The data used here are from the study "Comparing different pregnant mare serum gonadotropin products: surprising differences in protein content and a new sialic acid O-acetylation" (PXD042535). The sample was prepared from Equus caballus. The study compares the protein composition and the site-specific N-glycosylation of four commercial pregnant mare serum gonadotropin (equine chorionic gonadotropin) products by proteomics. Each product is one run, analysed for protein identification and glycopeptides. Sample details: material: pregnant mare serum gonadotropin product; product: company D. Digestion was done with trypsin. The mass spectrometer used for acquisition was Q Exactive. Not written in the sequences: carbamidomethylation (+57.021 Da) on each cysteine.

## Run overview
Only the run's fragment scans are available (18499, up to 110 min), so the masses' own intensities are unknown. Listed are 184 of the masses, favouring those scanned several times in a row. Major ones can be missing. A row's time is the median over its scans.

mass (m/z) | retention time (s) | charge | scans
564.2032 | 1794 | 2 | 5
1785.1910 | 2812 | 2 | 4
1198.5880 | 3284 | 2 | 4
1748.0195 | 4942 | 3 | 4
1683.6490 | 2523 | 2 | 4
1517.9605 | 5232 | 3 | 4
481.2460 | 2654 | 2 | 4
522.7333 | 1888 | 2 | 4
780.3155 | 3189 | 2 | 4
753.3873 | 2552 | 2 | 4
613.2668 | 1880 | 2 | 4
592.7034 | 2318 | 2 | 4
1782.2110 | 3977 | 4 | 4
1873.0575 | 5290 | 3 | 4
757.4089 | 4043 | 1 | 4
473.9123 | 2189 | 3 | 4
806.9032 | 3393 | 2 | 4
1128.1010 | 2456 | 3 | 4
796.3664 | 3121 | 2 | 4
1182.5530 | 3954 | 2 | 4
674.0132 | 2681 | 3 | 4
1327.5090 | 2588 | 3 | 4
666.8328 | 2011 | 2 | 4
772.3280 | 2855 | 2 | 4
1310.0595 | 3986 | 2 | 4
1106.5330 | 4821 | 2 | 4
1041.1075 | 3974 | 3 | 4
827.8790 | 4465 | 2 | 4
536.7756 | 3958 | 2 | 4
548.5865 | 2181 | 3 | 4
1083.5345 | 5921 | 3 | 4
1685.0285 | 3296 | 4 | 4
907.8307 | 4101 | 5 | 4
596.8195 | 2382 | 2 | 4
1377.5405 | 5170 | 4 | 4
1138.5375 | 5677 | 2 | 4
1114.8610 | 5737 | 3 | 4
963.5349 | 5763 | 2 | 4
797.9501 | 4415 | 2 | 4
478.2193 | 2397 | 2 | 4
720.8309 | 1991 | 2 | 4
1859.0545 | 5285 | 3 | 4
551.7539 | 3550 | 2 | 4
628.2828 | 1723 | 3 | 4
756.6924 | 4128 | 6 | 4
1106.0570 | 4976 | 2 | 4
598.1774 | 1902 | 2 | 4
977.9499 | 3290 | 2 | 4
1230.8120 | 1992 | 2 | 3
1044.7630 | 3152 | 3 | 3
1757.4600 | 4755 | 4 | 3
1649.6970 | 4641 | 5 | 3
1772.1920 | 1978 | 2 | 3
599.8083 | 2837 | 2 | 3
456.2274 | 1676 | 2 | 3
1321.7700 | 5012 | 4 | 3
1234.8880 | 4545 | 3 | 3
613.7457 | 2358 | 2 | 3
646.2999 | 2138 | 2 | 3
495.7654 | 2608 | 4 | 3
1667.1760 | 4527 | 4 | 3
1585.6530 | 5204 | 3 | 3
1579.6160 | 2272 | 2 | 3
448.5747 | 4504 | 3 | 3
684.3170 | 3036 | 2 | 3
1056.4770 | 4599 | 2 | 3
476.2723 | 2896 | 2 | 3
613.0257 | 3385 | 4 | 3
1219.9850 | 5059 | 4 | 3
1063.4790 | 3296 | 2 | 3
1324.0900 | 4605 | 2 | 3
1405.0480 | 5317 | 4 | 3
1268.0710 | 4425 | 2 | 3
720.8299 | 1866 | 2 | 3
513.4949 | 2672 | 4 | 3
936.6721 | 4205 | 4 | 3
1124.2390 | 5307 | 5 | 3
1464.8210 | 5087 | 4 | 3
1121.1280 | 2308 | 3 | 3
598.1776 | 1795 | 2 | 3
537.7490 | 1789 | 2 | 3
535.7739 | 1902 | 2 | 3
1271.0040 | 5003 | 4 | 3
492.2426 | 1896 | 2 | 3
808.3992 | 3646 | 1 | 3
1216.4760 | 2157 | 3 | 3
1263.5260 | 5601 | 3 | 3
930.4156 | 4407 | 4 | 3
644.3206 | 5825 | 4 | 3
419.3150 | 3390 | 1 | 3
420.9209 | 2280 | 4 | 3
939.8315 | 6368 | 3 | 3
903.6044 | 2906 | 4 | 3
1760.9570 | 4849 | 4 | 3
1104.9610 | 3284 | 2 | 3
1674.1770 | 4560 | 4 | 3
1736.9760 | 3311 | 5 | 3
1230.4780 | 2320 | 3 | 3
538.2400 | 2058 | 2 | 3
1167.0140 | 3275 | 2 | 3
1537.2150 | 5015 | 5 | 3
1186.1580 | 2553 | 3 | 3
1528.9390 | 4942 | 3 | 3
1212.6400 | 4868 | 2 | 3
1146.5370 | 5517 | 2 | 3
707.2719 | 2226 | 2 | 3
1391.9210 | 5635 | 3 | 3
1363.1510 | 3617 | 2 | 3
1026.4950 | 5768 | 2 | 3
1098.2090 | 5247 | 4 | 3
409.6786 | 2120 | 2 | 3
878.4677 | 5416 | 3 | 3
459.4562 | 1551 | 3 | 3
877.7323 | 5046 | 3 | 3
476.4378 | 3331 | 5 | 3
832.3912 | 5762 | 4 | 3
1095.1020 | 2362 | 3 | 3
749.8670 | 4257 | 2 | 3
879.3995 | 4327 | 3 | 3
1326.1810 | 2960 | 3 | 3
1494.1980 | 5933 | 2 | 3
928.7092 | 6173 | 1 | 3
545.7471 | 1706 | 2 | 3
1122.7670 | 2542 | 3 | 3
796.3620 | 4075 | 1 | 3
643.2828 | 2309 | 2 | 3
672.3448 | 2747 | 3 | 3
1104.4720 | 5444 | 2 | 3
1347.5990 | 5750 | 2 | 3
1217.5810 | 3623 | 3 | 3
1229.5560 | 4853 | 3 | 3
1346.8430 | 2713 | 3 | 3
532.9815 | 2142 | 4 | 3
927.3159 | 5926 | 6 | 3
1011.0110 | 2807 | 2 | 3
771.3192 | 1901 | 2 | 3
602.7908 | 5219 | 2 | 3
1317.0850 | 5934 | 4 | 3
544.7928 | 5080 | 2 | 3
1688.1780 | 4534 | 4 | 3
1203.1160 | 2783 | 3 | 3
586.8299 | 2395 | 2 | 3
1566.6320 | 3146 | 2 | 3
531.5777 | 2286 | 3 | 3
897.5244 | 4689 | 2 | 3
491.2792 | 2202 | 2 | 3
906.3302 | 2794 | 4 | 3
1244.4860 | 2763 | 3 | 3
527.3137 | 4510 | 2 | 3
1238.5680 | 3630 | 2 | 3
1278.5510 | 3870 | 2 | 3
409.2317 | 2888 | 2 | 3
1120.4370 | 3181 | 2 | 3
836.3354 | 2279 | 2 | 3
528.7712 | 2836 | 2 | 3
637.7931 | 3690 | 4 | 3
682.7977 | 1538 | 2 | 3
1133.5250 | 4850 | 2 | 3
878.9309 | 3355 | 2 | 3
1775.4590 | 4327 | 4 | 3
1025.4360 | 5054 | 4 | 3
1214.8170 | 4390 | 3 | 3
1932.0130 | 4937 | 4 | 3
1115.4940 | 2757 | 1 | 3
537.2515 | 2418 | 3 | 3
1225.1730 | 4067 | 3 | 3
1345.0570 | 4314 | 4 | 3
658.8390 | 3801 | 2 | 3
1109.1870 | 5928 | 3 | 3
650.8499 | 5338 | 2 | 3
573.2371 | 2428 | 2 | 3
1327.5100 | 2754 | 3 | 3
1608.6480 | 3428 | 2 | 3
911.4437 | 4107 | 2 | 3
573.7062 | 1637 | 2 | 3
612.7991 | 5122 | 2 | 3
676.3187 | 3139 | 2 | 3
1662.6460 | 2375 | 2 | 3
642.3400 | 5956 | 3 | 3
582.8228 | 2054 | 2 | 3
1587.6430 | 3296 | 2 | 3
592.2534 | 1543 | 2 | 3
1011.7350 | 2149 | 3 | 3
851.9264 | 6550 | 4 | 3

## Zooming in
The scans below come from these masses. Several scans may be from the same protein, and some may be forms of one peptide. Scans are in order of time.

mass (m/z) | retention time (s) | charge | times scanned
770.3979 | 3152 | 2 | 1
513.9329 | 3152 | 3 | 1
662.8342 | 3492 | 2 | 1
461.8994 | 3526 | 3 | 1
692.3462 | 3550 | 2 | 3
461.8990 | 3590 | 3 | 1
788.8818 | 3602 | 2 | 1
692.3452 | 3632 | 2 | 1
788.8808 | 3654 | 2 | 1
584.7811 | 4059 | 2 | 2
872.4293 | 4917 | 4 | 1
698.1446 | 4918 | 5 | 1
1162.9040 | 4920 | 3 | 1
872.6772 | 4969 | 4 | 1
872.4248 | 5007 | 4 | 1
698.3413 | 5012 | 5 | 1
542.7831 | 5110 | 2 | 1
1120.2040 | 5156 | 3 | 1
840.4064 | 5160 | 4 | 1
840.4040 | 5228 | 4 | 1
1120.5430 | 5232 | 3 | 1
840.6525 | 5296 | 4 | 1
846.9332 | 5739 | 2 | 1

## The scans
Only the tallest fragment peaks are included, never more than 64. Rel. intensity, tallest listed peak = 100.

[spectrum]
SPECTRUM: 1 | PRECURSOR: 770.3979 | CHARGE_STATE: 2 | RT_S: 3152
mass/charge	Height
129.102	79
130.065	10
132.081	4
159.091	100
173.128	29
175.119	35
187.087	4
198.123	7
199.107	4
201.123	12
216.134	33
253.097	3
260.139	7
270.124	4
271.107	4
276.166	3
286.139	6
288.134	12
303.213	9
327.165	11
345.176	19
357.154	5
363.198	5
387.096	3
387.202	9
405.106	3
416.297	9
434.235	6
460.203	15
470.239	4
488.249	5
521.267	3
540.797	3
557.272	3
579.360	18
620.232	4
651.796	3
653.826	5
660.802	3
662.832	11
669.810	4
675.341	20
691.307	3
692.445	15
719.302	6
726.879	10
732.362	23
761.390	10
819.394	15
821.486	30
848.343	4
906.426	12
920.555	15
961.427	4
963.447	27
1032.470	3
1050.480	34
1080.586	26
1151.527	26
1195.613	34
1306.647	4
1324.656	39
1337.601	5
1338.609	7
Explained peaks:
| m/z | ion |
|---|---|
| 175.119 | y1 |
| 303.213 | y2 |
| 416.297 | y3 |
| 579.360 | y4 |
| 692.445 | y5 |
| 821.486 | y6 |
| 920.555 | y7 |
| 1080.586 | y8 |
| 540.797 | y8^2 |
| 1195.613 | y9 |
| 1324.656 | y10 |
| 662.832 | y10^2 |
| 726.879 | y11^2 |
| 216.134 | b2 |
| 345.176 | b3 |
| 460.203 | b4 |
| 620.232 | b5 |
| 719.302 | b6 |
| 848.343 | b7 |
| 961.427 | b8 |
| 1306.647 | y10-18 |
| 653.826 | y10-18^2 |
| 198.123 | b2-18 |
| 199.107 | b2-17 |
| 327.165 | b3-18 |
| 691.307 | a6 |
| 761.390 | p-18^2 |
| 387.096 | int EDC-18 |
| 405.106 | int EDC |
Possible identities:
* SKEDCVEIYIKR - 99%

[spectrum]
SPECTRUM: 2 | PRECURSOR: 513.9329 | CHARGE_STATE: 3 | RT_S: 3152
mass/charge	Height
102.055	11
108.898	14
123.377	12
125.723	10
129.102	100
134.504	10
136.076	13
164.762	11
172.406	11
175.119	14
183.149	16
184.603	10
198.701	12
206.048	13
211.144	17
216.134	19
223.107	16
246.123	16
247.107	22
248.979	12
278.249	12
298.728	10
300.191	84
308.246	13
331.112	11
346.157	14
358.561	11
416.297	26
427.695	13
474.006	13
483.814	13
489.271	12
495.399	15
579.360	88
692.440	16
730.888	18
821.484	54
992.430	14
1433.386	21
Same neutral mass as scan 1, in a different charge state and at about the same time. Recurring here: scan 1's b2, y1, y3, y4, y5 and y6.
Explained peaks:
| m/z | ion |
|---|---|
| 175.119 | y1 |
| 416.297 | y3 |
| 579.360 | y4 |
| 692.440 | y5 |
| 821.484 | y6 |
| 216.134 | b2 |
| 102.055 | imm(E) |
| 136.076 | imm(Y) |
Possible identities:
* SKEDCVEIYIKR - 99%

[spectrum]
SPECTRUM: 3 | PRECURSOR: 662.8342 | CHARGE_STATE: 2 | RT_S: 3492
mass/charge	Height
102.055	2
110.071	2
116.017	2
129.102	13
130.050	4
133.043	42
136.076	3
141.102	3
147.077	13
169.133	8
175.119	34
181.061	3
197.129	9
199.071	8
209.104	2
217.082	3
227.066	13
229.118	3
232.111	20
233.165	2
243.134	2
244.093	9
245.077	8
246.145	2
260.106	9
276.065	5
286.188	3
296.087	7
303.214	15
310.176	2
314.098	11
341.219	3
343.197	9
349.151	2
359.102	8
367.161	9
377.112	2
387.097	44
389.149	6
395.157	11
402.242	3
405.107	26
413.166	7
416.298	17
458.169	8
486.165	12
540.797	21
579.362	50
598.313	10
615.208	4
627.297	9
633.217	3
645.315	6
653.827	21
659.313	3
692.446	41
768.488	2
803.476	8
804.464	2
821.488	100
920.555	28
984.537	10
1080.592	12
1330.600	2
Compared with scan 2, this peptide measures about 215.12 Da lighter. Recurring here: scan 2's y1, y3, y4, y5 and y6.
Explained peaks:
| m/z | ion |
|---|---|
| 175.119 | y1 |
| 303.214 | y2 |
| 416.298 | y3 |
| 579.362 | y4 |
| 692.446 | y5 |
| 821.488 | y6 |
| 920.555 | y7 |
| 1080.592 | y8 |
| 540.797 | y8^2 |
| 598.313 | y9^2 |
| 245.077 | b2 |
| 405.107 | b3 |
| 633.217 | b5 |
| 286.188 | y2-17 |
| 803.476 | y6-18 |
| 804.464 | y6-17 |
| 402.242 | y6-18^2 |
| 227.066 | b2-18 |
| 387.097 | b3-18 |
| 486.165 | b4-18 |
| 615.208 | b5-18 |
| 102.055 | a1 |
| 217.082 | a2 |
| 377.112 | a3 |
| 653.827 | p-18^2 |
| 229.118 | int VE |
| 232.111 | int CV-28 |
| 243.134 | int EI |
| 260.106 | int CV |
| 276.065 | int DC |
| 389.149 | int CVE |
| 133.043 | imm(C(cam)) |
| 136.076 | imm(Y) |
Possible identities:
* EDCVEIYIKR - 99%

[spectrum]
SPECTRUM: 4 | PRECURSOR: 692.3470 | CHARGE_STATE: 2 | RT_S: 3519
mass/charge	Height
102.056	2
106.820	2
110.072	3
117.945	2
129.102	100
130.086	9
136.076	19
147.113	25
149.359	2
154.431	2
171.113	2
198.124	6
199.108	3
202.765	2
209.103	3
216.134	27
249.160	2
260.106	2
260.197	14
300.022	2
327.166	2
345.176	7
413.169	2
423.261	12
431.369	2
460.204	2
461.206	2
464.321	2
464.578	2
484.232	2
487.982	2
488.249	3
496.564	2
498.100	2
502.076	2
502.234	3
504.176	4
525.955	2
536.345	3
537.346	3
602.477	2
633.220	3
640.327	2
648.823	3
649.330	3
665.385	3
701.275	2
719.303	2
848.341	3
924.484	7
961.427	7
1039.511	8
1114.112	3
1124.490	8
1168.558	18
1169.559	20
Compared with scan 2, the neutral mass is about 156.10 Da lighter. Shared peaks include scan 2's b2. Shifted by that mass: that scan's y3 to 260.197 (y2 here), y4 to 423.261 (y3 here), y5 to 536.345 (y4 here), y6 to 665.385 (y5 here).
Explained peaks:
| m/z | ion |
|---|---|
| 147.113 | y1 |
| 260.197 | y2 |
| 423.261 | y3 |
| 536.345 | y4 |
| 665.385 | y5 |
| 924.484 | y7 |
| 1039.511 | y8 |
| 1168.558 | y9 |
| 648.823 | y10^2 |
| 216.134 | b2 |
| 345.176 | b3 |
| 460.204 | b4 |
| 719.303 | b6 |
| 848.341 | b7 |
| 961.427 | b8 |
| 1124.490 | b9 |
| 129.102 | y1-18 |
| 130.086 | y1-17 |
| 198.124 | b2-18 |
| 199.108 | b2-17 |
| 327.166 | b3-18 |
| 260.106 | int CV |
| 502.234 | int CVEI |
| 504.176 | int EDCV |
| 102.056 | imm(E) |
| 136.076 | imm(Y) |
| 649.330 | y10^2 isotope |
| 1169.559 | y9 isotope |
Possible identities:
* SKEDCVEIYIK - 99%

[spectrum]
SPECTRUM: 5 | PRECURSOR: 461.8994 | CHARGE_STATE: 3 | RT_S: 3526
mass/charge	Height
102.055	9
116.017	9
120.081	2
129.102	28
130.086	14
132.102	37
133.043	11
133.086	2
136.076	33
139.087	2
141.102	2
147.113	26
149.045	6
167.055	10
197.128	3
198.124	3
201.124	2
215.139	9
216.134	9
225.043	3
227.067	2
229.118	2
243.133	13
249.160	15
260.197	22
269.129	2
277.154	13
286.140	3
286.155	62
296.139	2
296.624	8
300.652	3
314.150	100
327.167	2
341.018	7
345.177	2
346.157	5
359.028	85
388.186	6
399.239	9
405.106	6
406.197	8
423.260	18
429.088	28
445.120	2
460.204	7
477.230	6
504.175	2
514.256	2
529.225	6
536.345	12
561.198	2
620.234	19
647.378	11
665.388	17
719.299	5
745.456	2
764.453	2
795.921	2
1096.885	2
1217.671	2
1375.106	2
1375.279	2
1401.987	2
The same neutral mass as scan 4, in a different charge state and at about the same time. Recurring here: that scan's b3, b4, b6, y1, y2, y3, y4 and y5.
Explained peaks:
| m/z | ion |
|---|---|
| 147.113 | y1 |
| 260.197 | y2 |
| 423.260 | y3 |
| 536.345 | y4 |
| 665.388 | y5 |
| 764.453 | y6 |
| 216.134 | b2 |
| 345.177 | b3 |
| 460.204 | b4 |
| 620.234 | b5 |
| 719.299 | b6 |
| 129.102 | y1-18 |
| 130.086 | y1-17 |
| 647.378 | y5-18 |
| 198.124 | b2-18 |
| 327.167 | b3-18 |
| 388.186 | int EIY-18 |
| 405.106 | int EDC |
| 406.197 | int EIY |
| 504.175 | int EDCV |
| 102.055 | imm(E) |
| 133.043 | imm(C(cam)) |
| 136.076 | imm(Y) |
Possible identities:
* SKEDCVEIYIK - 99%

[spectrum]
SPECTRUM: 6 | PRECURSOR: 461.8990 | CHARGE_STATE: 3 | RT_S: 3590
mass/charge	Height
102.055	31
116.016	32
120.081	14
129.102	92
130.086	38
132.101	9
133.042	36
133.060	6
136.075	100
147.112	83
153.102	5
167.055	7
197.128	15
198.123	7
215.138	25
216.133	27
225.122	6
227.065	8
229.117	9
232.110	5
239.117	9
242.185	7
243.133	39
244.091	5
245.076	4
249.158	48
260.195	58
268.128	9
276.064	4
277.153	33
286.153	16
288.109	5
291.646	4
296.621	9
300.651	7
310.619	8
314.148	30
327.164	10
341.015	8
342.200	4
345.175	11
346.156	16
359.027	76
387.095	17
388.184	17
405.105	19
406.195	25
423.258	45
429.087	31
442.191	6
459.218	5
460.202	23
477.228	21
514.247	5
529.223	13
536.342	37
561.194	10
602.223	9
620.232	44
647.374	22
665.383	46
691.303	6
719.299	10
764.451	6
Same precursor as scan 5. Shared peaks include that scan's b5, b6, y1, y2, y3, y4, y5 and y6.
Explained peaks:
| m/z | ion |
|---|---|
| 147.112 | y1 |
| 260.195 | y2 |
| 423.258 | y3 |
| 536.342 | y4 |
| 665.383 | y5 |
| 764.451 | y6 |
| 216.133 | b2 |
| 345.175 | b3 |
| 460.202 | b4 |
| 620.232 | b5 |
| 310.619 | b5^2 |
| 719.299 | b6 |
| 129.102 | y1-18 |
| 130.086 | y1-17 |
| 242.185 | y2-18 |
| 647.374 | y5-18 |
| 198.123 | b2-18 |
| 327.164 | b3-18 |
| 442.191 | b4-18 |
| 602.223 | b5-18 |
| 691.303 | a6 |
| 215.138 | int EI-28 |
| 225.122 | int EI-18 |
| 227.065 | int ED-18 |
| 229.117 | int VE |
| 243.133 | int EI |
| 245.076 | int ED |
| 249.158 | int IY-28 |
| 276.064 | int DC |
| 277.153 | int IY |
| 342.200 | int VEI |
| 387.095 | int EDC-18 |
| 388.184 | int EIY-18 |
| 405.105 | int EDC |
| 406.195 | int EIY |
| 102.055 | imm(E) |
| 133.042 | imm(C(cam)) |
| 136.075 | imm(Y) |
Possible identities:
* SKEDCVEIYIK - 99%

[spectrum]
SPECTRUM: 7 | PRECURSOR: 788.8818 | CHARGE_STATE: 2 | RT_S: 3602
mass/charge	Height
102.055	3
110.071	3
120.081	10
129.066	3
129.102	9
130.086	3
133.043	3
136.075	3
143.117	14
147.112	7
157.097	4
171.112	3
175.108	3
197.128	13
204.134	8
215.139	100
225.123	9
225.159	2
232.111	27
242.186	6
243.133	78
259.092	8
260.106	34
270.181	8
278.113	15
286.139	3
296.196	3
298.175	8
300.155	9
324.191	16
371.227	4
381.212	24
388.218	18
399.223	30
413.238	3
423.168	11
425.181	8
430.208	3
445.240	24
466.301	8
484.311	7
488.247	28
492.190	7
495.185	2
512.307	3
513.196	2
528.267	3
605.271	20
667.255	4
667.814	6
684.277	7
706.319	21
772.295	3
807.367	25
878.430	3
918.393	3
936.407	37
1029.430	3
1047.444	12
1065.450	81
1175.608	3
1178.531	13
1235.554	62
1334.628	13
Explained peaks:
| m/z | ion |
|---|---|
| 147.112 | y1 |
| 204.134 | y2 |
| 388.218 | y4 |
| 445.240 | y5 |
| 605.271 | y6 |
| 706.319 | y7 |
| 807.367 | y8 |
| 936.407 | y9 |
| 1065.450 | y10 |
| 1178.531 | y11 |
| 1235.554 | y12 |
| 1334.628 | y13 |
| 667.814 | y13^2 |
| 243.133 | b2 |
| 399.223 | b4 |
| 512.307 | b5 |
| 129.102 | y1-18 |
| 130.086 | y1-17 |
| 918.393 | y9-18 |
| 1047.444 | y10-18 |
| 225.123 | b2-18 |
| 324.191 | b3-18 |
| 381.212 | b4-18 |
| 102.055 | a1 |
| 215.139 | a2 |
| 371.227 | a4 |
| 484.311 | a5 |
| 143.117 | int GI-28 |
| 157.097 | int VG |
| 171.112 | int GI |
| 259.092 | int EE |
| 270.181 | int IVG |
| 300.155 | int GIE |
| 133.043 | imm(C(cam)) |
Possible identities:
* EIVGIEETTCGPSGK - 99%

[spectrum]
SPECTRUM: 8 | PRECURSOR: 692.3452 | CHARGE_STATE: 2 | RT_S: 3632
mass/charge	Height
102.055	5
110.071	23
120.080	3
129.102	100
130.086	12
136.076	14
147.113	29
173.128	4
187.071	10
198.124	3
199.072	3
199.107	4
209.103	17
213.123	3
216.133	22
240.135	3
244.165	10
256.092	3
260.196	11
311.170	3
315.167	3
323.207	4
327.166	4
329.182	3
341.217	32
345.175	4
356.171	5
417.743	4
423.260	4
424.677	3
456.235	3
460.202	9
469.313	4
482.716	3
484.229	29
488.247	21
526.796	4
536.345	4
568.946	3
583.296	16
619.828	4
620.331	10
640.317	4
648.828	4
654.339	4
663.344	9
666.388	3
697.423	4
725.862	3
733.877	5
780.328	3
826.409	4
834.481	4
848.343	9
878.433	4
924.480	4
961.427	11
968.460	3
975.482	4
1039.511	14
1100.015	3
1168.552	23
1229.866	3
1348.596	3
Same neutral mass as scan 5, in a different charge state, but 2 min later. Shared peaks include that scan's b2, b3, b4, y1, y2, y3 and y4.
Explained peaks:
| m/z | ion |
|---|---|
| 147.113 | y1 |
| 260.196 | y2 |
| 423.260 | y3 |
| 536.345 | y4 |
| 924.480 | y7 |
| 1039.511 | y8 |
| 1168.552 | y9 |
| 648.828 | y10^2 |
| 216.133 | b2 |
| 345.175 | b3 |
| 460.202 | b4 |
| 848.343 | b7 |
| 424.677 | b7^2 |
| 961.427 | b8 |
| 129.102 | y1-18 |
| 130.086 | y1-17 |
| 640.317 | y10-17^2 |
| 198.124 | b2-18 |
| 199.107 | b2-17 |
| 327.166 | b3-18 |
| 102.055 | imm(E) |
| 136.076 | imm(Y) |
Possible identities:
* SKEDCVEIYIK - 99%

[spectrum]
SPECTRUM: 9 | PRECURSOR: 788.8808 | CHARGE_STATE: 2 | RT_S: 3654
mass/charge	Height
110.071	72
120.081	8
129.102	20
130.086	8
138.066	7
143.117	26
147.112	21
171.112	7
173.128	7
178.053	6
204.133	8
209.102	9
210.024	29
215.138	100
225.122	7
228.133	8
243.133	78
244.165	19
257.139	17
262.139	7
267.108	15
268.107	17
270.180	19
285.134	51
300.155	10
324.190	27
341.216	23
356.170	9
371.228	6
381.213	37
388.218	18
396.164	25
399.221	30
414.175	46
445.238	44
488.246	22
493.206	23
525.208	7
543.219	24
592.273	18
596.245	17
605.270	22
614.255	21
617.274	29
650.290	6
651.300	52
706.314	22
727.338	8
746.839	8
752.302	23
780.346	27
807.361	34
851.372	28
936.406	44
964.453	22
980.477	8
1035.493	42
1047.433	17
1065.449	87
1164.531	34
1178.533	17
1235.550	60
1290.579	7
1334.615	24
Same precursor as scan 7. The peaks in common include scan 7's y6, y7, y8, y9, y10, y11, y12 and y13.
Explained peaks:
| m/z | ion |
|---|---|
| 147.112 | y1 |
| 204.133 | y2 |
| 388.218 | y4 |
| 445.238 | y5 |
| 605.270 | y6 |
| 706.314 | y7 |
| 807.361 | y8 |
| 936.406 | y9 |
| 1065.449 | y10 |
| 1178.533 | y11 |
| 1235.550 | y12 |
| 1334.615 | y13 |
| 243.133 | b2 |
| 399.221 | b4 |
| 129.102 | y1-18 |
| 130.086 | y1-17 |
| 1047.433 | y10-18 |
| 225.122 | b2-18 |
| 324.190 | b3-18 |
| 381.213 | b4-18 |
| 215.138 | a2 |
| 371.228 | a4 |
| 143.117 | int GI-28 |
| 171.112 | int GI |
| 270.180 | int IVG |
| 300.155 | int GIE |
Possible identities:
* EIVGIEETTCGPSGK - 99%

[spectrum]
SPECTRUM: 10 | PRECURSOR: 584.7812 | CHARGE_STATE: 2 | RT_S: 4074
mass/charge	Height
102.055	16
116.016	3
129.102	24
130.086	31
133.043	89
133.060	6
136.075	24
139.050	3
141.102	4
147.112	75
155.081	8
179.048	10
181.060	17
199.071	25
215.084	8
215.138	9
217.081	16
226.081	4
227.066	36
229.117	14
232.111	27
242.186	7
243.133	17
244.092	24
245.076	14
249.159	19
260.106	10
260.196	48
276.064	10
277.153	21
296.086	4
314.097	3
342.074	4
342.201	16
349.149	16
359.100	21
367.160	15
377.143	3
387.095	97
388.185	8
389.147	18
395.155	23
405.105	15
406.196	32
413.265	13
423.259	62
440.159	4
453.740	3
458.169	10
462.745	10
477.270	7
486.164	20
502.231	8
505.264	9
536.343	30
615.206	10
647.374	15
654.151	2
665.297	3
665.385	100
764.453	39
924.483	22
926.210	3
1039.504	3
Compared with scan 3, this peptide measures about 156.11 Da lighter. Shared peaks include that scan's b2 and b3. Moved by the same mass: that scan's y2 to 147.112 (y1 here), y3 to 260.196 (y2 here), y4 to 423.259 (y3 here), y5 to 536.343 (y4 here), y6 to 665.385 (y5 here).
Explained peaks:
| m/z | ion |
|---|---|
| 147.112 | y1 |
| 260.196 | y2 |
| 423.259 | y3 |
| 536.343 | y4 |
| 665.385 | y5 |
| 764.453 | y6 |
| 924.483 | y7 |
| 462.745 | y7^2 |
| 1039.504 | y8 |
| 245.076 | b2 |
| 405.105 | b3 |
| 129.102 | y1-18 |
| 130.086 | y1-17 |
| 242.186 | y2-18 |
| 647.374 | y5-18 |
| 453.740 | y7-18^2 |
| 227.066 | b2-18 |
| 387.095 | b3-18 |
| 486.164 | b4-18 |
| 615.206 | b5-18 |
| 102.055 | a1 |
| 217.081 | a2 |
| 215.138 | int EI-28 |
| 229.117 | int VE |
| 232.111 | int CV-28 |
| 243.133 | int EI |
| 249.159 | int IY-28 |
| 260.106 | int CV |
| 276.064 | int DC |
| 277.153 | int IY |
| 342.201 | int VEI |
| 388.185 | int EIY-18 |
| 389.147 | int CVE |
| 406.196 | int EIY |
| 502.231 | int CVEI |
| 505.264 | int VEIY |
| 133.043 | imm(C(cam)) |
| 136.075 | imm(Y) |
Possible identities:
* EDCVEIYIK - 99%

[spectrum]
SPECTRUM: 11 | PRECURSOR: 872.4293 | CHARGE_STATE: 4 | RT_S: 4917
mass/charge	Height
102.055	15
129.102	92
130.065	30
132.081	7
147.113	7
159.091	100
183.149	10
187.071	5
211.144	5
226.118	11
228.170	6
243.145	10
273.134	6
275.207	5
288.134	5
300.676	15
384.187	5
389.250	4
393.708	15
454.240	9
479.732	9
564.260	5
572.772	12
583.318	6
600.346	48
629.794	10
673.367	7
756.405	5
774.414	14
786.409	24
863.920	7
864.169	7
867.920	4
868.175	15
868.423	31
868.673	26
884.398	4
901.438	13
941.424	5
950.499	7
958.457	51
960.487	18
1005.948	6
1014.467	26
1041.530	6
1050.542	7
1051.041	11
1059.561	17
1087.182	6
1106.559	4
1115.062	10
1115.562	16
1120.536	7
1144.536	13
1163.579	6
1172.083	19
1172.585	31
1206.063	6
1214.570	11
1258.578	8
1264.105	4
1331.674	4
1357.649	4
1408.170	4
Explained peaks:
| m/z | ion |
|---|---|
| 147.113 | y1 |
| 275.207 | y2 |
| 389.250 | y3 |
| 600.346 | y5 |
| 300.676 | y5^2 |
| 786.409 | y7 |
| 393.708 | y7^2 |
| 901.438 | y8 |
| 958.457 | y9 |
| 479.732 | y9^2 |
| 1144.536 | y10 |
| 572.772 | y10^2 |
| 1258.578 | y11 |
| 629.794 | y11^2 |
| 1014.467 | y18^2 |
| 1214.570 | y22^2 |
| 1264.105 | y23^2 |
| 1087.182 | y29^3 |
| 228.170 | b2 |
| 673.367 | b6 |
| 774.414 | b7 |
| 960.487 | b8 |
| 1059.561 | b9 |
| 1331.674 | b12 |
| 950.499 | b17^2 |
| 1050.542 | b19^2 |
| 1115.062 | b20^2 |
| 1172.083 | b21^2 |
| 129.102 | y1-18 |
| 583.318 | y5-17 |
| 941.424 | y9-17 |
| 564.260 | y10-17^2 |
| 1005.948 | y18-17^2 |
| 1206.063 | y22-17^2 |
| 211.144 | b2-17 |
| 756.405 | b7-18 |
| 1041.530 | b19-18^2 |
| 1163.579 | b21-17^2 |
| 867.920 | p-18^4 |
| 868.175 | p-17^4 |
| 187.071 | int GE |
| 243.145 | int NK |
| 288.134 | int TW |
| 454.240 | int PNNK |
| 102.055 | imm(E) |
| 159.091 | imm(W) |
| 868.423 | p-17^4 isotope |
| 868.673 | p-17^4 2nd isotope |
| 1051.041 | b19^2 isotope |
| 1115.562 | b20^2 isotope |
| 1172.585 | b21^2 isotope |
Possible identities:
* KVGTTWTWVGTNKPLTEEAENWGDGEPNNKK - 99%

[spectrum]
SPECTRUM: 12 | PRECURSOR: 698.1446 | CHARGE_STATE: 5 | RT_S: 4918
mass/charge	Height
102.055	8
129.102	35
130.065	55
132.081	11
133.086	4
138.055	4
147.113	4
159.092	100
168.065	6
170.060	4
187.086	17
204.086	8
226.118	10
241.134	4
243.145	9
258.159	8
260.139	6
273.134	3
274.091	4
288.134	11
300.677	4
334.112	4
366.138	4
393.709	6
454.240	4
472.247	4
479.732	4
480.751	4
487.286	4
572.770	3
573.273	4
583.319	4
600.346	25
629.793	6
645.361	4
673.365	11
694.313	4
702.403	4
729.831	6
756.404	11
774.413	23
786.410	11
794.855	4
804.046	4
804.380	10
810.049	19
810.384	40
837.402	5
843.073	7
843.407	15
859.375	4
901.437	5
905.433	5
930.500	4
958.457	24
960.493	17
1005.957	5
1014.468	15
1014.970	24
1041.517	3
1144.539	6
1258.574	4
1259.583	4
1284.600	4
The same neutral mass as scan 11, in a different charge state and at about the same time. Recurring here: that scan's y8, y9, y9^2, y10, y10^2, y11, y11^2 and y18^2.
Explained peaks:
| m/z | ion |
|---|---|
| 147.113 | y1 |
| 600.346 | y5 |
| 300.677 | y5^2 |
| 786.410 | y7 |
| 393.709 | y7^2 |
| 901.437 | y8 |
| 958.457 | y9 |
| 479.732 | y9^2 |
| 1144.539 | y10 |
| 572.770 | y10^2 |
| 1258.574 | y11 |
| 629.793 | y11^2 |
| 694.313 | y12^2 |
| 729.831 | y13^2 |
| 1014.468 | y18^2 |
| 810.049 | y22^3 |
| 843.073 | y23^3 |
| 487.286 | b5 |
| 673.365 | b6 |
| 774.413 | b7 |
| 960.493 | b8 |
| 480.751 | b8^2 |
| 129.102 | y1-18 |
| 583.319 | y5-17 |
| 1005.957 | y18-17^2 |
| 756.404 | b7-18 |
| 243.145 | int NK |
| 260.139 | int TW-28 |
| 288.134 | int TW |
| 454.240 | int PNNK |
| 102.055 | imm(E) |
| 159.092 | imm(W) |
| 573.273 | y10^2 isotope |
| 810.384 | y22^3 isotope |
| 843.407 | y23^3 isotope |
| 1014.970 | y18^2 isotope |
| 1259.583 | y11 isotope |
Possible identities:
* KVGTTWTWVGTNKPLTEEAENWGDGEPNNKK - 99%

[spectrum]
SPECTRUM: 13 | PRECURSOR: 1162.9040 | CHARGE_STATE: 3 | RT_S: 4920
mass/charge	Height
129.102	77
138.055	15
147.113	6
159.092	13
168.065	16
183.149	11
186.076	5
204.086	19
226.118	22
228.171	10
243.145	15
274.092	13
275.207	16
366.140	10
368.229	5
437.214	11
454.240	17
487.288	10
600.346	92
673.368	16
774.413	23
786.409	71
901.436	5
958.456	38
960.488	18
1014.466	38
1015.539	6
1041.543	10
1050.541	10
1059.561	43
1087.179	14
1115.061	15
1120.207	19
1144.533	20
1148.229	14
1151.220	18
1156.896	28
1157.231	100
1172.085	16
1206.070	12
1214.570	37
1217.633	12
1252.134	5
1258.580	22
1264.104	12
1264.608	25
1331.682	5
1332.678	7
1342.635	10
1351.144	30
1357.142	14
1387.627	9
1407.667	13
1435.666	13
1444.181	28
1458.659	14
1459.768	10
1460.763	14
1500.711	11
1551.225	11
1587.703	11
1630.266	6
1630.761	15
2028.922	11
The same neutral mass as scan 11, at another charge and at about the same time. The peaks in common include scan 11's y8, y9, y10, y11, y18^2, y22^2, y23^2 and y29^3.
Explained peaks:
| m/z | ion |
|---|---|
| 147.113 | y1 |
| 275.207 | y2 |
| 600.346 | y5 |
| 786.409 | y7 |
| 901.436 | y8 |
| 958.456 | y9 |
| 1144.533 | y10 |
| 1258.580 | y11 |
| 1387.627 | y12 |
| 1458.659 | y13 |
| 1587.703 | y14 |
| 1014.466 | y18^2 |
| 1214.570 | y22^2 |
| 1264.104 | y23^2 |
| 1357.142 | y24^2 |
| 1407.667 | y25^2 |
| 1500.711 | y26^2 |
| 1551.225 | y27^2 |
| 1630.266 | y29^2 |
| 1087.179 | y29^3 |
| 1120.207 | y30^3 |
| 228.171 | b2 |
| 487.288 | b5 |
| 673.368 | b6 |
| 774.413 | b7 |
| 960.488 | b8 |
| 1059.561 | b9 |
| 1217.633 | b11 |
| 1331.682 | b12 |
| 1459.768 | b13 |
| 1050.541 | b19^2 |
| 1115.061 | b20^2 |
| 1172.085 | b21^2 |
| 1351.144 | b24^2 |
| 1444.181 | b26^2 |
| 129.102 | y1-18 |
| 368.229 | b4-18 |
| 1041.543 | b9-18 |
| 1342.635 | b24-17^2 |
| 1435.666 | b26-17^2 |
| 1156.896 | p-18^3 |
| 1157.231 | p-17^3 |
| 243.145 | int NK |
| 454.240 | int PNNK |
| 159.092 | imm(W) |
| 1264.608 | y23^2 isotope |
| 1332.678 | b12 isotope |
| 1460.763 | b13 isotope |
| 1630.761 | y29^2 isotope |
Possible identities:
* KVGTTWTWVGTNKPLTEEAENWGDGEPNNKK - 99%

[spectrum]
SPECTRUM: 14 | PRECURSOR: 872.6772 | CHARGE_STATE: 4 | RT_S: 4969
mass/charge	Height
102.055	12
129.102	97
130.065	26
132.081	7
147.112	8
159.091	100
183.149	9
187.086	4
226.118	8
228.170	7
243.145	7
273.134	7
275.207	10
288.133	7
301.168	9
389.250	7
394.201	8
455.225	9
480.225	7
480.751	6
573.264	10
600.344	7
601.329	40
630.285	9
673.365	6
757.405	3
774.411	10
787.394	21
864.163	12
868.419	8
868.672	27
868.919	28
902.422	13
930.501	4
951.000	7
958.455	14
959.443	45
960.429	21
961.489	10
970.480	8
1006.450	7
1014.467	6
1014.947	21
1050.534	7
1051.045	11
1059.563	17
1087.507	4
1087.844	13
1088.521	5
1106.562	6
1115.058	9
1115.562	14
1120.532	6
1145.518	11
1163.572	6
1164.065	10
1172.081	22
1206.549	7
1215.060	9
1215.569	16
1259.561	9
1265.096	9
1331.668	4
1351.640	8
Against scan 13, the neutral mass is about 0.99 Da heavier. Recurring here: scan 13's b7, b9, b12, b19^2, b20^2, b21^2, y1 and y2. Shifted by that mass: that scan's y5 to 601.329, y7 to 787.394, y8 to 902.422, y9 to 959.443, y10 to 1145.518.
Explained peaks:
| m/z | ion |
|---|---|
| 147.112 | y1 |
| 275.207 | y2 |
| 389.250 | y3 |
| 601.329 | y5 |
| 301.168 | y5^2 |
| 787.394 | y7 |
| 394.201 | y7^2 |
| 902.422 | y8 |
| 959.443 | y9 |
| 480.225 | y9^2 |
| 1145.518 | y10 |
| 573.264 | y10^2 |
| 1259.561 | y11 |
| 630.285 | y11^2 |
| 1215.060 | y22^2 |
| 1087.507 | y29^3 |
| 1120.532 | y30^3 |
| 228.170 | b2 |
| 673.365 | b6 |
| 774.411 | b7 |
| 480.751 | b8^2 |
| 1059.563 | b9 |
| 1331.668 | b12 |
| 1050.534 | b19^2 |
| 1115.058 | b20^2 |
| 1172.081 | b21^2 |
| 129.102 | y1-18 |
| 1006.450 | y18-17^2 |
| 1206.549 | y22-17^2 |
| 1163.572 | b21-17^2 |
| 868.419 | p-17^4 |
| 243.145 | int NK |
| 288.133 | int TW |
| 455.225 | int PN(deam)NK |
| 102.055 | imm(E) |
| 159.091 | imm(W) |
| 868.672 | p-17^4 isotope |
| 868.919 | p-17^4 2nd isotope |
| 1051.045 | b19^2 isotope |
| 1087.844 | y29^3 isotope |
| 1115.562 | b20^2 isotope |
| 1164.065 | b21-17^2 isotope |
| 1215.569 | y22^2 isotope |
Possible identities:
* KVGTTWTWVGTNKPLTEEAENWGDGEPN(deam)NKK - 90%
* KVGTTWTWVGTNKPLTEEAENWGDGEPNN(deam)KK - 10%

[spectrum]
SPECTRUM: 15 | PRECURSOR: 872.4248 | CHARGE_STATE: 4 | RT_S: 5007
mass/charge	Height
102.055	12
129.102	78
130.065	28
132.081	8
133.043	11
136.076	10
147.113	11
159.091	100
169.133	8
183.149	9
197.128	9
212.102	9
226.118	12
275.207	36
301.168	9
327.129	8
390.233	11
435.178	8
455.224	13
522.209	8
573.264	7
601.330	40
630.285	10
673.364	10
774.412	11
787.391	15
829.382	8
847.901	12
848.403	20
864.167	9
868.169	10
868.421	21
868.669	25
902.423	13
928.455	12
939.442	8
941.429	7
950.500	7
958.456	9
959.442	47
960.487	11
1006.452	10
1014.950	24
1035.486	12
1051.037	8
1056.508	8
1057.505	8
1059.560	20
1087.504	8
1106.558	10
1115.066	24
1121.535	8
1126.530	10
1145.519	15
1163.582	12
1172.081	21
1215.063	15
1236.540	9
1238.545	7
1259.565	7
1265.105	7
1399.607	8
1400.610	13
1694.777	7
Same neutral mass as scan 12, at another charge. Shared peaks include scan 12's b6, b7, b8, y1 and y9.
Explained peaks:
| m/z | ion |
|---|---|
| 147.113 | y1 |
| 275.207 | y2 |
| 958.456 | y9 |
| 673.364 | b6 |
| 774.412 | b7 |
| 960.487 | b8 |
| 1059.560 | b9 |
| 950.500 | b17^2 |
| 1115.066 | b20^2 |
| 1172.081 | b21^2 |
| 129.102 | y1-18 |
| 941.429 | y9-17 |
| 1126.530 | y10-18 |
| 868.169 | p-17^4 |
| 102.055 | imm(E) |
| 159.091 | imm(W) |
| 868.421 | p-17^4 isotope |
| 868.669 | p-17^4 2nd isotope |
Possible identities:
* KVGTTWTWVGTNKPLTEEAENWGDGEPNNKK - 90%

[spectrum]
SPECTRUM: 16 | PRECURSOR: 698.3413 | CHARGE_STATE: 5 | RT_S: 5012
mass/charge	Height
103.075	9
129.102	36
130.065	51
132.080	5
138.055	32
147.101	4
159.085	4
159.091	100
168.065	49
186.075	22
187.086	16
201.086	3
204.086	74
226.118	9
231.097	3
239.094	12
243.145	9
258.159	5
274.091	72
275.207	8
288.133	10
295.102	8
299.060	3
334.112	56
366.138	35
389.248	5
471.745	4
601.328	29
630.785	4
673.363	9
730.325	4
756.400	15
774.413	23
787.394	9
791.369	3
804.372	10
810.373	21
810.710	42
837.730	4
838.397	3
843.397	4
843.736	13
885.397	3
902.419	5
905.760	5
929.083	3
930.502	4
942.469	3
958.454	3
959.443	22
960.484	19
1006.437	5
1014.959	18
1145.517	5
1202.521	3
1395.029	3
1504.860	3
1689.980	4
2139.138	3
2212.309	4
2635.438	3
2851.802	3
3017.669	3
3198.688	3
Same neutral mass as scan 14, in a different charge state. Recurring here: scan 14's b7, y2, y3, y5, y7, y8, y9 and y10.
Explained peaks:
| m/z | ion |
|---|---|
| 275.207 | y2 |
| 389.248 | y3 |
| 601.328 | y5 |
| 787.394 | y7 |
| 902.419 | y8 |
| 959.443 | y9 |
| 1145.517 | y10 |
| 730.325 | y13^2 |
| 1014.959 | y18^2 |
| 791.369 | y21^3 |
| 810.373 | y22^3 |
| 843.397 | y23^3 |
| 673.363 | b6 |
| 774.413 | b7 |
| 960.484 | b8 |
| 843.736 | b22^3 |
| 129.102 | y1-18 |
| 885.397 | y8-17 |
| 1006.437 | y18-17^2 |
| 756.400 | b7-18 |
| 942.469 | b8-18 |
| 471.745 | b8-18^2 |
| 159.091 | imm(W) |
| 810.710 | y22^3 isotope |
Possible identities:
* KVGTTWTWVGTNKPLTEEAENWGDGEPN(deam)NKK - 85%
* KVGTTWTWVGTNKPLTEEAENWGDGEPNN(deam)KK - 5%

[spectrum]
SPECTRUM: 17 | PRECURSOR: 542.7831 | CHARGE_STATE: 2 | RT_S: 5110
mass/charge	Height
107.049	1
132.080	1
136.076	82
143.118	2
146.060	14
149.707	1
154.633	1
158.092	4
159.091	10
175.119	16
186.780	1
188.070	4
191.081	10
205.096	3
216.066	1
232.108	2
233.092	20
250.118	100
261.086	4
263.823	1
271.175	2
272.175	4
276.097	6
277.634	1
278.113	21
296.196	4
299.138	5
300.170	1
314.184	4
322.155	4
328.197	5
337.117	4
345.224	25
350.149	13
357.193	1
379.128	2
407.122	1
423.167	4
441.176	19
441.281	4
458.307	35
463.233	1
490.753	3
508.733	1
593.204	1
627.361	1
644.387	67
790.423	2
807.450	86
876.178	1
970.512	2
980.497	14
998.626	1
Explained peaks:
| m/z | ion |
|---|---|
| 175.119 | y1 |
| 345.224 | y3 |
| 458.307 | y4 |
| 644.387 | y5 |
| 807.450 | y6 |
| 970.512 | y7 |
| 278.113 | b2 |
| 441.176 | b3 |
| 158.092 | y1-17 |
| 271.175 | y2-17 |
| 328.197 | y3-17 |
| 441.281 | y4-17 |
| 627.361 | y5-17 |
| 314.184 | y5-17^2 |
| 790.423 | y6-17 |
| 261.086 | b2-17 |
| 423.167 | b3-18 |
| 250.118 | a2 |
| 272.175 | int WI-28 |
| 300.170 | int WI |
| 322.155 | int YW-28 |
| 350.149 | int YW |
| 357.193 | int WIG |
| 463.233 | int YWI |
| 136.076 | imm(Y) |
| 159.091 | imm(W) |
Possible identities:
* NYYWIGIR - 99%

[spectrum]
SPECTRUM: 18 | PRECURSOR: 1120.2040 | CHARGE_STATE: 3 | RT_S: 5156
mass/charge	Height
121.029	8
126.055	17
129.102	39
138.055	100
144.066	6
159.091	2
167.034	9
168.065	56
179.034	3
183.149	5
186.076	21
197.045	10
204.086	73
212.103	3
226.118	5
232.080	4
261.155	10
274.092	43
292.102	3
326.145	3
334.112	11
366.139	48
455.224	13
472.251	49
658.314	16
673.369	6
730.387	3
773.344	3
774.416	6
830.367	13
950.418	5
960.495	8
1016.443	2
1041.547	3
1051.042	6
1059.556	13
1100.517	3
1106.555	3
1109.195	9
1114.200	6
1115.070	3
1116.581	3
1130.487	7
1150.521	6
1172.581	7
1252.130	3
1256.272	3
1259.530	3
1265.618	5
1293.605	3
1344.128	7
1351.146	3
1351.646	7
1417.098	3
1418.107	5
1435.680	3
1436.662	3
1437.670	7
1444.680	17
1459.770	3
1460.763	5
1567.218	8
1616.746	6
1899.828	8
Compared with scan 15, this peptide measures about 128.08 Da lighter. Shared peaks include scan 15's b6, b7, b8, b9 and b20^2. Moved by the same mass: that scan's y9 to 830.367 (y8 here).
Explained peaks:
| m/z | ion |
|---|---|
| 261.155 | y2 |
| 472.251 | y4 |
| 658.314 | y6 |
| 773.344 | y7 |
| 830.367 | y8 |
| 1016.443 | y9 |
| 1130.487 | y10 |
| 1259.530 | y11 |
| 1899.828 | y17 |
| 950.418 | y17^2 |
| 1150.521 | y21^2 |
| 1436.662 | y25^2 |
| 673.369 | b6 |
| 774.416 | b7 |
| 960.495 | b8 |
| 1059.556 | b9 |
| 1116.581 | b10 |
| 1459.770 | b13 |
| 730.387 | b13^2 |
| 1115.070 | b20^2 |
| 1351.146 | b24^2 |
| 129.102 | y1-18 |
| 455.224 | y4-17 |
| 1041.547 | b9-18 |
| 1106.555 | b20-17^2 |
| 1435.680 | b26-17^2 |
| 1114.200 | p-18^3 |
| 326.145 | int PNN |
| 159.091 | imm(W) |
| 1351.646 | b24^2 isotope |
| 1460.763 | b13 isotope |
Possible identities:
* KVGTTWTWVGTNKPLTEEAENWGDGEPNNK - 99%

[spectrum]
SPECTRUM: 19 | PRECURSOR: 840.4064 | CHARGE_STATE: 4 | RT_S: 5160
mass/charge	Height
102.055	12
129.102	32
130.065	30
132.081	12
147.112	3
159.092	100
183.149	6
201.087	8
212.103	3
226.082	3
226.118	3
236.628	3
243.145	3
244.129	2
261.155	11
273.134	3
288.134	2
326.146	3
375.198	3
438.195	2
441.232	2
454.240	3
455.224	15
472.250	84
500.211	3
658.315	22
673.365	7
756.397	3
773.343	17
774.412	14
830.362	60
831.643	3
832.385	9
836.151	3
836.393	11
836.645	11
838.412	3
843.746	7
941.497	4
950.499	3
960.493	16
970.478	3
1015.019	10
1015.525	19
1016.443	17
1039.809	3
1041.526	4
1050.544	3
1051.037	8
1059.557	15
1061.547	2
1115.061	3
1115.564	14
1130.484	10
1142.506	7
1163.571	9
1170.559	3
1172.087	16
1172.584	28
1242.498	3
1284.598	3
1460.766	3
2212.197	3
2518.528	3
Same neutral mass as scan 18, at another charge and at about the same time. Recurring here: that scan's b20^2, y2, y4, y6, y7, y8, y9 and y10.
Explained peaks:
| m/z | ion |
|---|---|
| 147.112 | y1 |
| 261.155 | y2 |
| 375.198 | y3 |
| 472.250 | y4 |
| 236.628 | y4^2 |
| 658.315 | y6 |
| 773.343 | y7 |
| 830.362 | y8 |
| 1016.443 | y9 |
| 1130.484 | y10 |
| 673.365 | b6 |
| 774.412 | b7 |
| 960.493 | b8 |
| 1059.557 | b9 |
| 950.499 | b17^2 |
| 1015.019 | b18^2 |
| 1050.544 | b19^2 |
| 1115.061 | b20^2 |
| 1172.087 | b21^2 |
| 843.746 | b22^3 |
| 129.102 | y1-18 |
| 243.145 | y2-18 |
| 244.129 | y2-17 |
| 454.240 | y4-18 |
| 455.224 | y4-17 |
| 500.211 | y9-17^2 |
| 1242.498 | y11-17 |
| 756.397 | b7-18 |
| 941.497 | b17-18^2 |
| 1041.526 | b19-18^2 |
| 1163.571 | b21-17^2 |
| 836.151 | p-17^4 |
| 201.087 | int EA |
| 212.103 | int PN |
| 288.134 | int TW |
| 326.146 | int PNN |
| 441.232 | int PLTE |
| 102.055 | imm(E) |
| 159.092 | imm(W) |
| 1015.525 | b18^2 isotope |
| 1051.037 | b19^2 isotope |
| 1172.584 | b21^2 isotope |
Possible identities:
* KVGTTWTWVGTNKPLTEEAENWGDGEPNNK - 99%

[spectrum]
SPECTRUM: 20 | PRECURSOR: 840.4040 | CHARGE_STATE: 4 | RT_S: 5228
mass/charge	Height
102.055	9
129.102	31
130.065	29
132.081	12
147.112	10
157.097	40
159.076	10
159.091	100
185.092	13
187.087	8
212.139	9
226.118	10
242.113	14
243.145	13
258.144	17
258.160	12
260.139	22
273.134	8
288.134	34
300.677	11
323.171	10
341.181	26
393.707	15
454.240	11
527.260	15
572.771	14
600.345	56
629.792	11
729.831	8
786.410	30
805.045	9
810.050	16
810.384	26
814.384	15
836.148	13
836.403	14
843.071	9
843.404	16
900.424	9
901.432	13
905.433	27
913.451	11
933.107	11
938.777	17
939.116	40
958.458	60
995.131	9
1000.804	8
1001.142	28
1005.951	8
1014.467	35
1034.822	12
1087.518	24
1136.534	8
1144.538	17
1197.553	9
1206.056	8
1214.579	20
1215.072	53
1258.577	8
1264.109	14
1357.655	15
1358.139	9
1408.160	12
Against scan 12, this peptide measures about 128.10 Da lighter. Recurring here: scan 12's y10, y10^2, y11, y11^2, y13^2, y18^2, y22^3 and y23^3.
Explained peaks:
| m/z | ion |
|---|---|
| 147.112 | y1 |
| 600.345 | y5 |
| 300.677 | y5^2 |
| 786.410 | y7 |
| 393.707 | y7^2 |
| 901.432 | y8 |
| 958.458 | y9 |
| 1144.538 | y10 |
| 572.771 | y10^2 |
| 1258.577 | y11 |
| 629.792 | y11^2 |
| 729.831 | y13^2 |
| 1014.467 | y18^2 |
| 1214.579 | y22^2 |
| 810.050 | y22^3 |
| 1264.109 | y23^2 |
| 843.071 | y23^3 |
| 938.777 | y25^3 |
| 1000.804 | y26^3 |
| 157.097 | b2 |
| 258.144 | b3 |
| 1005.951 | y18-17^2 |
| 1206.056 | y22-17^2 |
| 341.181 | b4-18 |
| 527.260 | b5-18 |
| 814.384 | b7-18 |
| 913.451 | b8-18 |
| 129.102 | a2 |
| 836.148 | p-17^4 |
| 159.076 | int GT |
| 243.145 | int NK |
| 260.139 | int TW-28 |
| 288.134 | int TW |
| 454.240 | int PNNK |
| 102.055 | imm(E) |
| 159.091 | imm(W) |
| 810.384 | y22^3 isotope |
| 836.403 | p-17^4 isotope |
| 843.404 | y23^3 isotope |
| 939.116 | y25^3 isotope |
| 1001.142 | y26^3 isotope |
| 1215.072 | y22^2 isotope |
Possible identities:
* VGTTWTWVGTNKPLTEEAENWGDGEPNNKK - 99%

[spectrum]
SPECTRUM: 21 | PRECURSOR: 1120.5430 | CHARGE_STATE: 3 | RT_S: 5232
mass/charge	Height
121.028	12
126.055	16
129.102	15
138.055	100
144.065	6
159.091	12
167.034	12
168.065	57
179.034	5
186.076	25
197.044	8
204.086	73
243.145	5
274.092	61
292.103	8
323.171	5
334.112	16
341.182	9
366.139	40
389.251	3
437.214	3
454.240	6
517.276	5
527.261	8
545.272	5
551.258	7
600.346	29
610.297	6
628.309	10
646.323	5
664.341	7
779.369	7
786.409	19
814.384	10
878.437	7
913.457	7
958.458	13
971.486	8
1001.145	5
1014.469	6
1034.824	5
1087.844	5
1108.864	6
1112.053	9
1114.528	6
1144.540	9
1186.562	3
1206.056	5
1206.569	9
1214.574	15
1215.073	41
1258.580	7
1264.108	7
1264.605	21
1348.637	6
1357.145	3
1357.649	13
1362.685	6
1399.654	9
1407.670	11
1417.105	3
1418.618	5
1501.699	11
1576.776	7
Explained peaks:
| m/z | ion |
|---|---|
| 389.251 | y3 |
| 600.346 | y5 |
| 786.409 | y7 |
| 958.458 | y9 |
| 1144.540 | y10 |
| 1258.580 | y11 |
| 1014.469 | y18^2 |
| 1214.574 | y22^2 |
| 1264.108 | y23^2 |
| 1357.145 | y24^2 |
| 1407.670 | y25^2 |
| 545.272 | b5 |
| 646.323 | b6 |
| 1206.056 | y22-17^2 |
| 1348.637 | y24-17^2 |
| 341.182 | b4-18 |
| 527.261 | b5-18 |
| 628.309 | b6-18 |
| 814.384 | b7-18 |
| 913.457 | b8-18 |
| 1186.562 | b11-17 |
| 129.102 | a2 |
| 517.276 | a5 |
| 1114.528 | p-17^3 |
| 454.240 | int PNNK |
| 159.091 | imm(W) |
| 1215.073 | y22^2 isotope |
| 1264.605 | y23^2 isotope |
| 1357.649 | y24^2 isotope |
Possible identities:
* VGTTWTWVGTNKPLTEEAENWGDGEPNNKK via the M+1 peak - 90%

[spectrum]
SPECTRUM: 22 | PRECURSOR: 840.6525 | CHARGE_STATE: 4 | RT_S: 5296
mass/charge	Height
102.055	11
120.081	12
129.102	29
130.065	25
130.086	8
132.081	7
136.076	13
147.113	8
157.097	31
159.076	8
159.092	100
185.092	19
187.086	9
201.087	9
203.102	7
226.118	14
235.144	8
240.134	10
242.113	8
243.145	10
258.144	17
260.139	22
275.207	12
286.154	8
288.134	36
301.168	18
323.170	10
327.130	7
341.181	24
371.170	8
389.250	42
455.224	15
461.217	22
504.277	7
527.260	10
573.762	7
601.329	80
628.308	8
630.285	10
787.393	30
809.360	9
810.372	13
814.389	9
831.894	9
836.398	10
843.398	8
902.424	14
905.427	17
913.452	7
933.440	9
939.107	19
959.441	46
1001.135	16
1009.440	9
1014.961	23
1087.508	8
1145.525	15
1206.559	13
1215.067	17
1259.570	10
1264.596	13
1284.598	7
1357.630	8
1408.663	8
Relative to scan 20, the neutral mass is about 0.99 Da heavier. Shared peaks include scan 20's b2, b3 and y1. Moved by the same mass, divided by the ion's charge: scan 20's y5 to 601.329, y5^2 to 301.168, y7 to 787.393, y8 to 902.424, y9 to 959.441.
Explained peaks:
| m/z | ion |
|---|---|
| 147.113 | y1 |
| 275.207 | y2 |
| 389.250 | y3 |
| 504.277 | y4 |
| 601.329 | y5 |
| 301.168 | y5^2 |
| 787.393 | y7 |
| 902.424 | y8 |
| 959.441 | y9 |
| 1145.525 | y10 |
| 1259.570 | y11 |
| 630.285 | y11^2 |
| 1014.961 | y18^2 |
| 1215.067 | y22^2 |
| 810.372 | y22^3 |
| 1264.596 | y23^2 |
| 843.398 | y23^3 |
| 1357.630 | y24^2 |
| 905.427 | y24^3 |
| 939.107 | y25^3 |
| 1001.135 | y26^3 |
| 1087.508 | y29^3 |
| 157.097 | b2 |
| 258.144 | b3 |
| 130.086 | y1-17 |
| 1206.559 | y22-17^2 |
| 240.134 | b3-18 |
| 341.181 | b4-18 |
| 527.260 | b5-18 |
| 628.308 | b6-18 |
| 814.389 | b7-18 |
| 913.452 | b8-18 |
| 129.102 | a2 |
| 836.398 | p-17^4 |
| 159.076 | int GT |
| 185.092 | int TT-18 |
| 201.087 | int EA |
| 203.102 | int TT |
| 243.145 | int NK |
| 260.139 | int TW-28 |
| 286.154 | int WV |
| 288.134 | int TW |
| 327.130 | int PN(deam)N |
| 455.224 | int PN(deam)NK |
| 102.055 | imm(E) |
| 159.092 | imm(W) |
Possible identities:
* VGTTWTWVGTNKPLTEEAENWGDGEPN(deam)NKK - 80%
* VGTTWTWVGTNKPLTEEAENWGDGEPNN(deam)KK - 20%

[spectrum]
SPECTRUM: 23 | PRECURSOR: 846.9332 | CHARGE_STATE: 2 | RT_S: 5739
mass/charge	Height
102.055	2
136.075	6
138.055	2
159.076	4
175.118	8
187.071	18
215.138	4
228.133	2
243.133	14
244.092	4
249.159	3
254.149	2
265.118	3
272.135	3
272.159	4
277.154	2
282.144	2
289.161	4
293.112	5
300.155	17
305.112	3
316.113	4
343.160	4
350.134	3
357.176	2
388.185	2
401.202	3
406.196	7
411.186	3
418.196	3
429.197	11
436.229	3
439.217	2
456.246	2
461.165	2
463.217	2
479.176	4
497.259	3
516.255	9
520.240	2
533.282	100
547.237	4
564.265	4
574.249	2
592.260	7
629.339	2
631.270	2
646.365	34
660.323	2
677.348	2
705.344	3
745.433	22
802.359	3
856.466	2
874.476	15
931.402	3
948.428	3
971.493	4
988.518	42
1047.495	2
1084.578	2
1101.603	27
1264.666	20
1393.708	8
Explained peaks:
| m/z | ion |
|---|---|
| 175.118 | y1 |
| 289.161 | y2 |
| 436.229 | y3 |
| 533.282 | y4 |
| 646.365 | y5 |
| 745.433 | y6 |
| 874.476 | y7 |
| 988.518 | y8 |
| 1101.603 | y9 |
| 1264.666 | y10 |
| 1393.708 | y11 |
| 187.071 | b2 |
| 300.155 | b3 |
| 429.197 | b4 |
| 592.260 | b5 |
| 705.344 | b6 |
| 948.428 | b8 |
| 1047.495 | b9 |
| 272.135 | y2-17 |
| 516.255 | y4-17 |
| 629.339 | y5-17 |
| 856.466 | y7-18 |
| 971.493 | y8-17 |
| 1084.578 | y9-17 |
| 282.144 | b3-18 |
| 411.186 | b4-18 |
| 574.249 | b5-18 |
| 802.359 | b7-17 |
| 931.402 | b8-17 |
| 159.076 | a2 |
| 272.159 | a3 |
| 401.202 | a4 |
| 564.265 | a5 |
| 677.348 | a6 |
| 215.138 | int EI-28 |
| 228.133 | int LN |
| 243.133 | int EI |
| 244.092 | int NE |
| 249.159 | int YL-28 |
| 265.118 | int EY-28 |
| 277.154 | int YL |
| 293.112 | int EY |
| 343.160 | int NEV |
| 357.176 | int LNE |
| 388.185 | int IEY-18 |
| 406.196 | int IEY |
| 456.246 | int LNEV |
| 520.240 | int EYLN |
| 102.055 | imm(E) |
| 136.075 | imm(Y) |
Possible identities:
* GEIEYLNEVLPFNR - 99%

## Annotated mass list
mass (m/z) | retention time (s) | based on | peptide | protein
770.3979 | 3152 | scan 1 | SKEDCVEIYIKR | SELL
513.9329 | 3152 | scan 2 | SKEDCVEIYIKR | SELL
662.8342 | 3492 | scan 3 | EDCVEIYIKR | SELL
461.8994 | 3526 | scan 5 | SKEDCVEIYIK | SELL
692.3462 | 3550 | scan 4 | SKEDCVEIYIK | SELL
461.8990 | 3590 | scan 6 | SKEDCVEIYIK | SELL
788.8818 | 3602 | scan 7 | EIVGIEETTCGPSGK | SELL
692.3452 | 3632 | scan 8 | SKEDCVEIYIK | SELL
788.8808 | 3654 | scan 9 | EIVGIEETTCGPSGK | SELL
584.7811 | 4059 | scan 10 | EDCVEIYIK | SELL
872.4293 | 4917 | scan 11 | KVGTTWTWVGTNKPLTEEAENWGDGEPNNKK | SELL
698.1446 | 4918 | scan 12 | KVGTTWTWVGTNKPLTEEAENWGDGEPNNKK | SELL
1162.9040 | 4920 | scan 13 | KVGTTWTWVGTNKPLTEEAENWGDGEPNNKK | SELL
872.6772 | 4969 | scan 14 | KVGTTWTWVGTNKPLTEEAENWGDGEPN(deam)NKK (site uncertain) | SELL
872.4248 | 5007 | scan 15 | KVGTTWTWVGTNKPLTEEAENWGDGEPNNKK | SELL
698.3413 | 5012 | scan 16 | KVGTTWTWVGTNKPLTEEAENWGDGEPN(deam)NKK (site uncertain) | SELL
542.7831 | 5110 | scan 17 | NYYWIGIR | SELL
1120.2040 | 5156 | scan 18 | KVGTTWTWVGTNKPLTEEAENWGDGEPNNK | SELL
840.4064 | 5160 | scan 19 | KVGTTWTWVGTNKPLTEEAENWGDGEPNNK | SELL
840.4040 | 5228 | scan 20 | VGTTWTWVGTNKPLTEEAENWGDGEPNNKK | SELL
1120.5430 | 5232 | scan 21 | VGTTWTWVGTNKPLTEEAENWGDGEPNNKK via the M+1 peak | SELL
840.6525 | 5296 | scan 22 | VGTTWTWVGTNKPLTEEAENWGDGEPN(deam)NKK (site uncertain) | SELL
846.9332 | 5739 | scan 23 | GEIEYLNEVLPFNR | SELL

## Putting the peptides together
- Scans 1, 2, 3, 4, 5, 6, 7, 8, 9, 10, 11, 12, 13, 14, 15, 16, 17, 18, 19, 20, 21, 22 and 23: 10 peptides of Selectin L (SELL, F7E0Z9). These scans cover residues 71-135 and 232-246 of its 532 residues.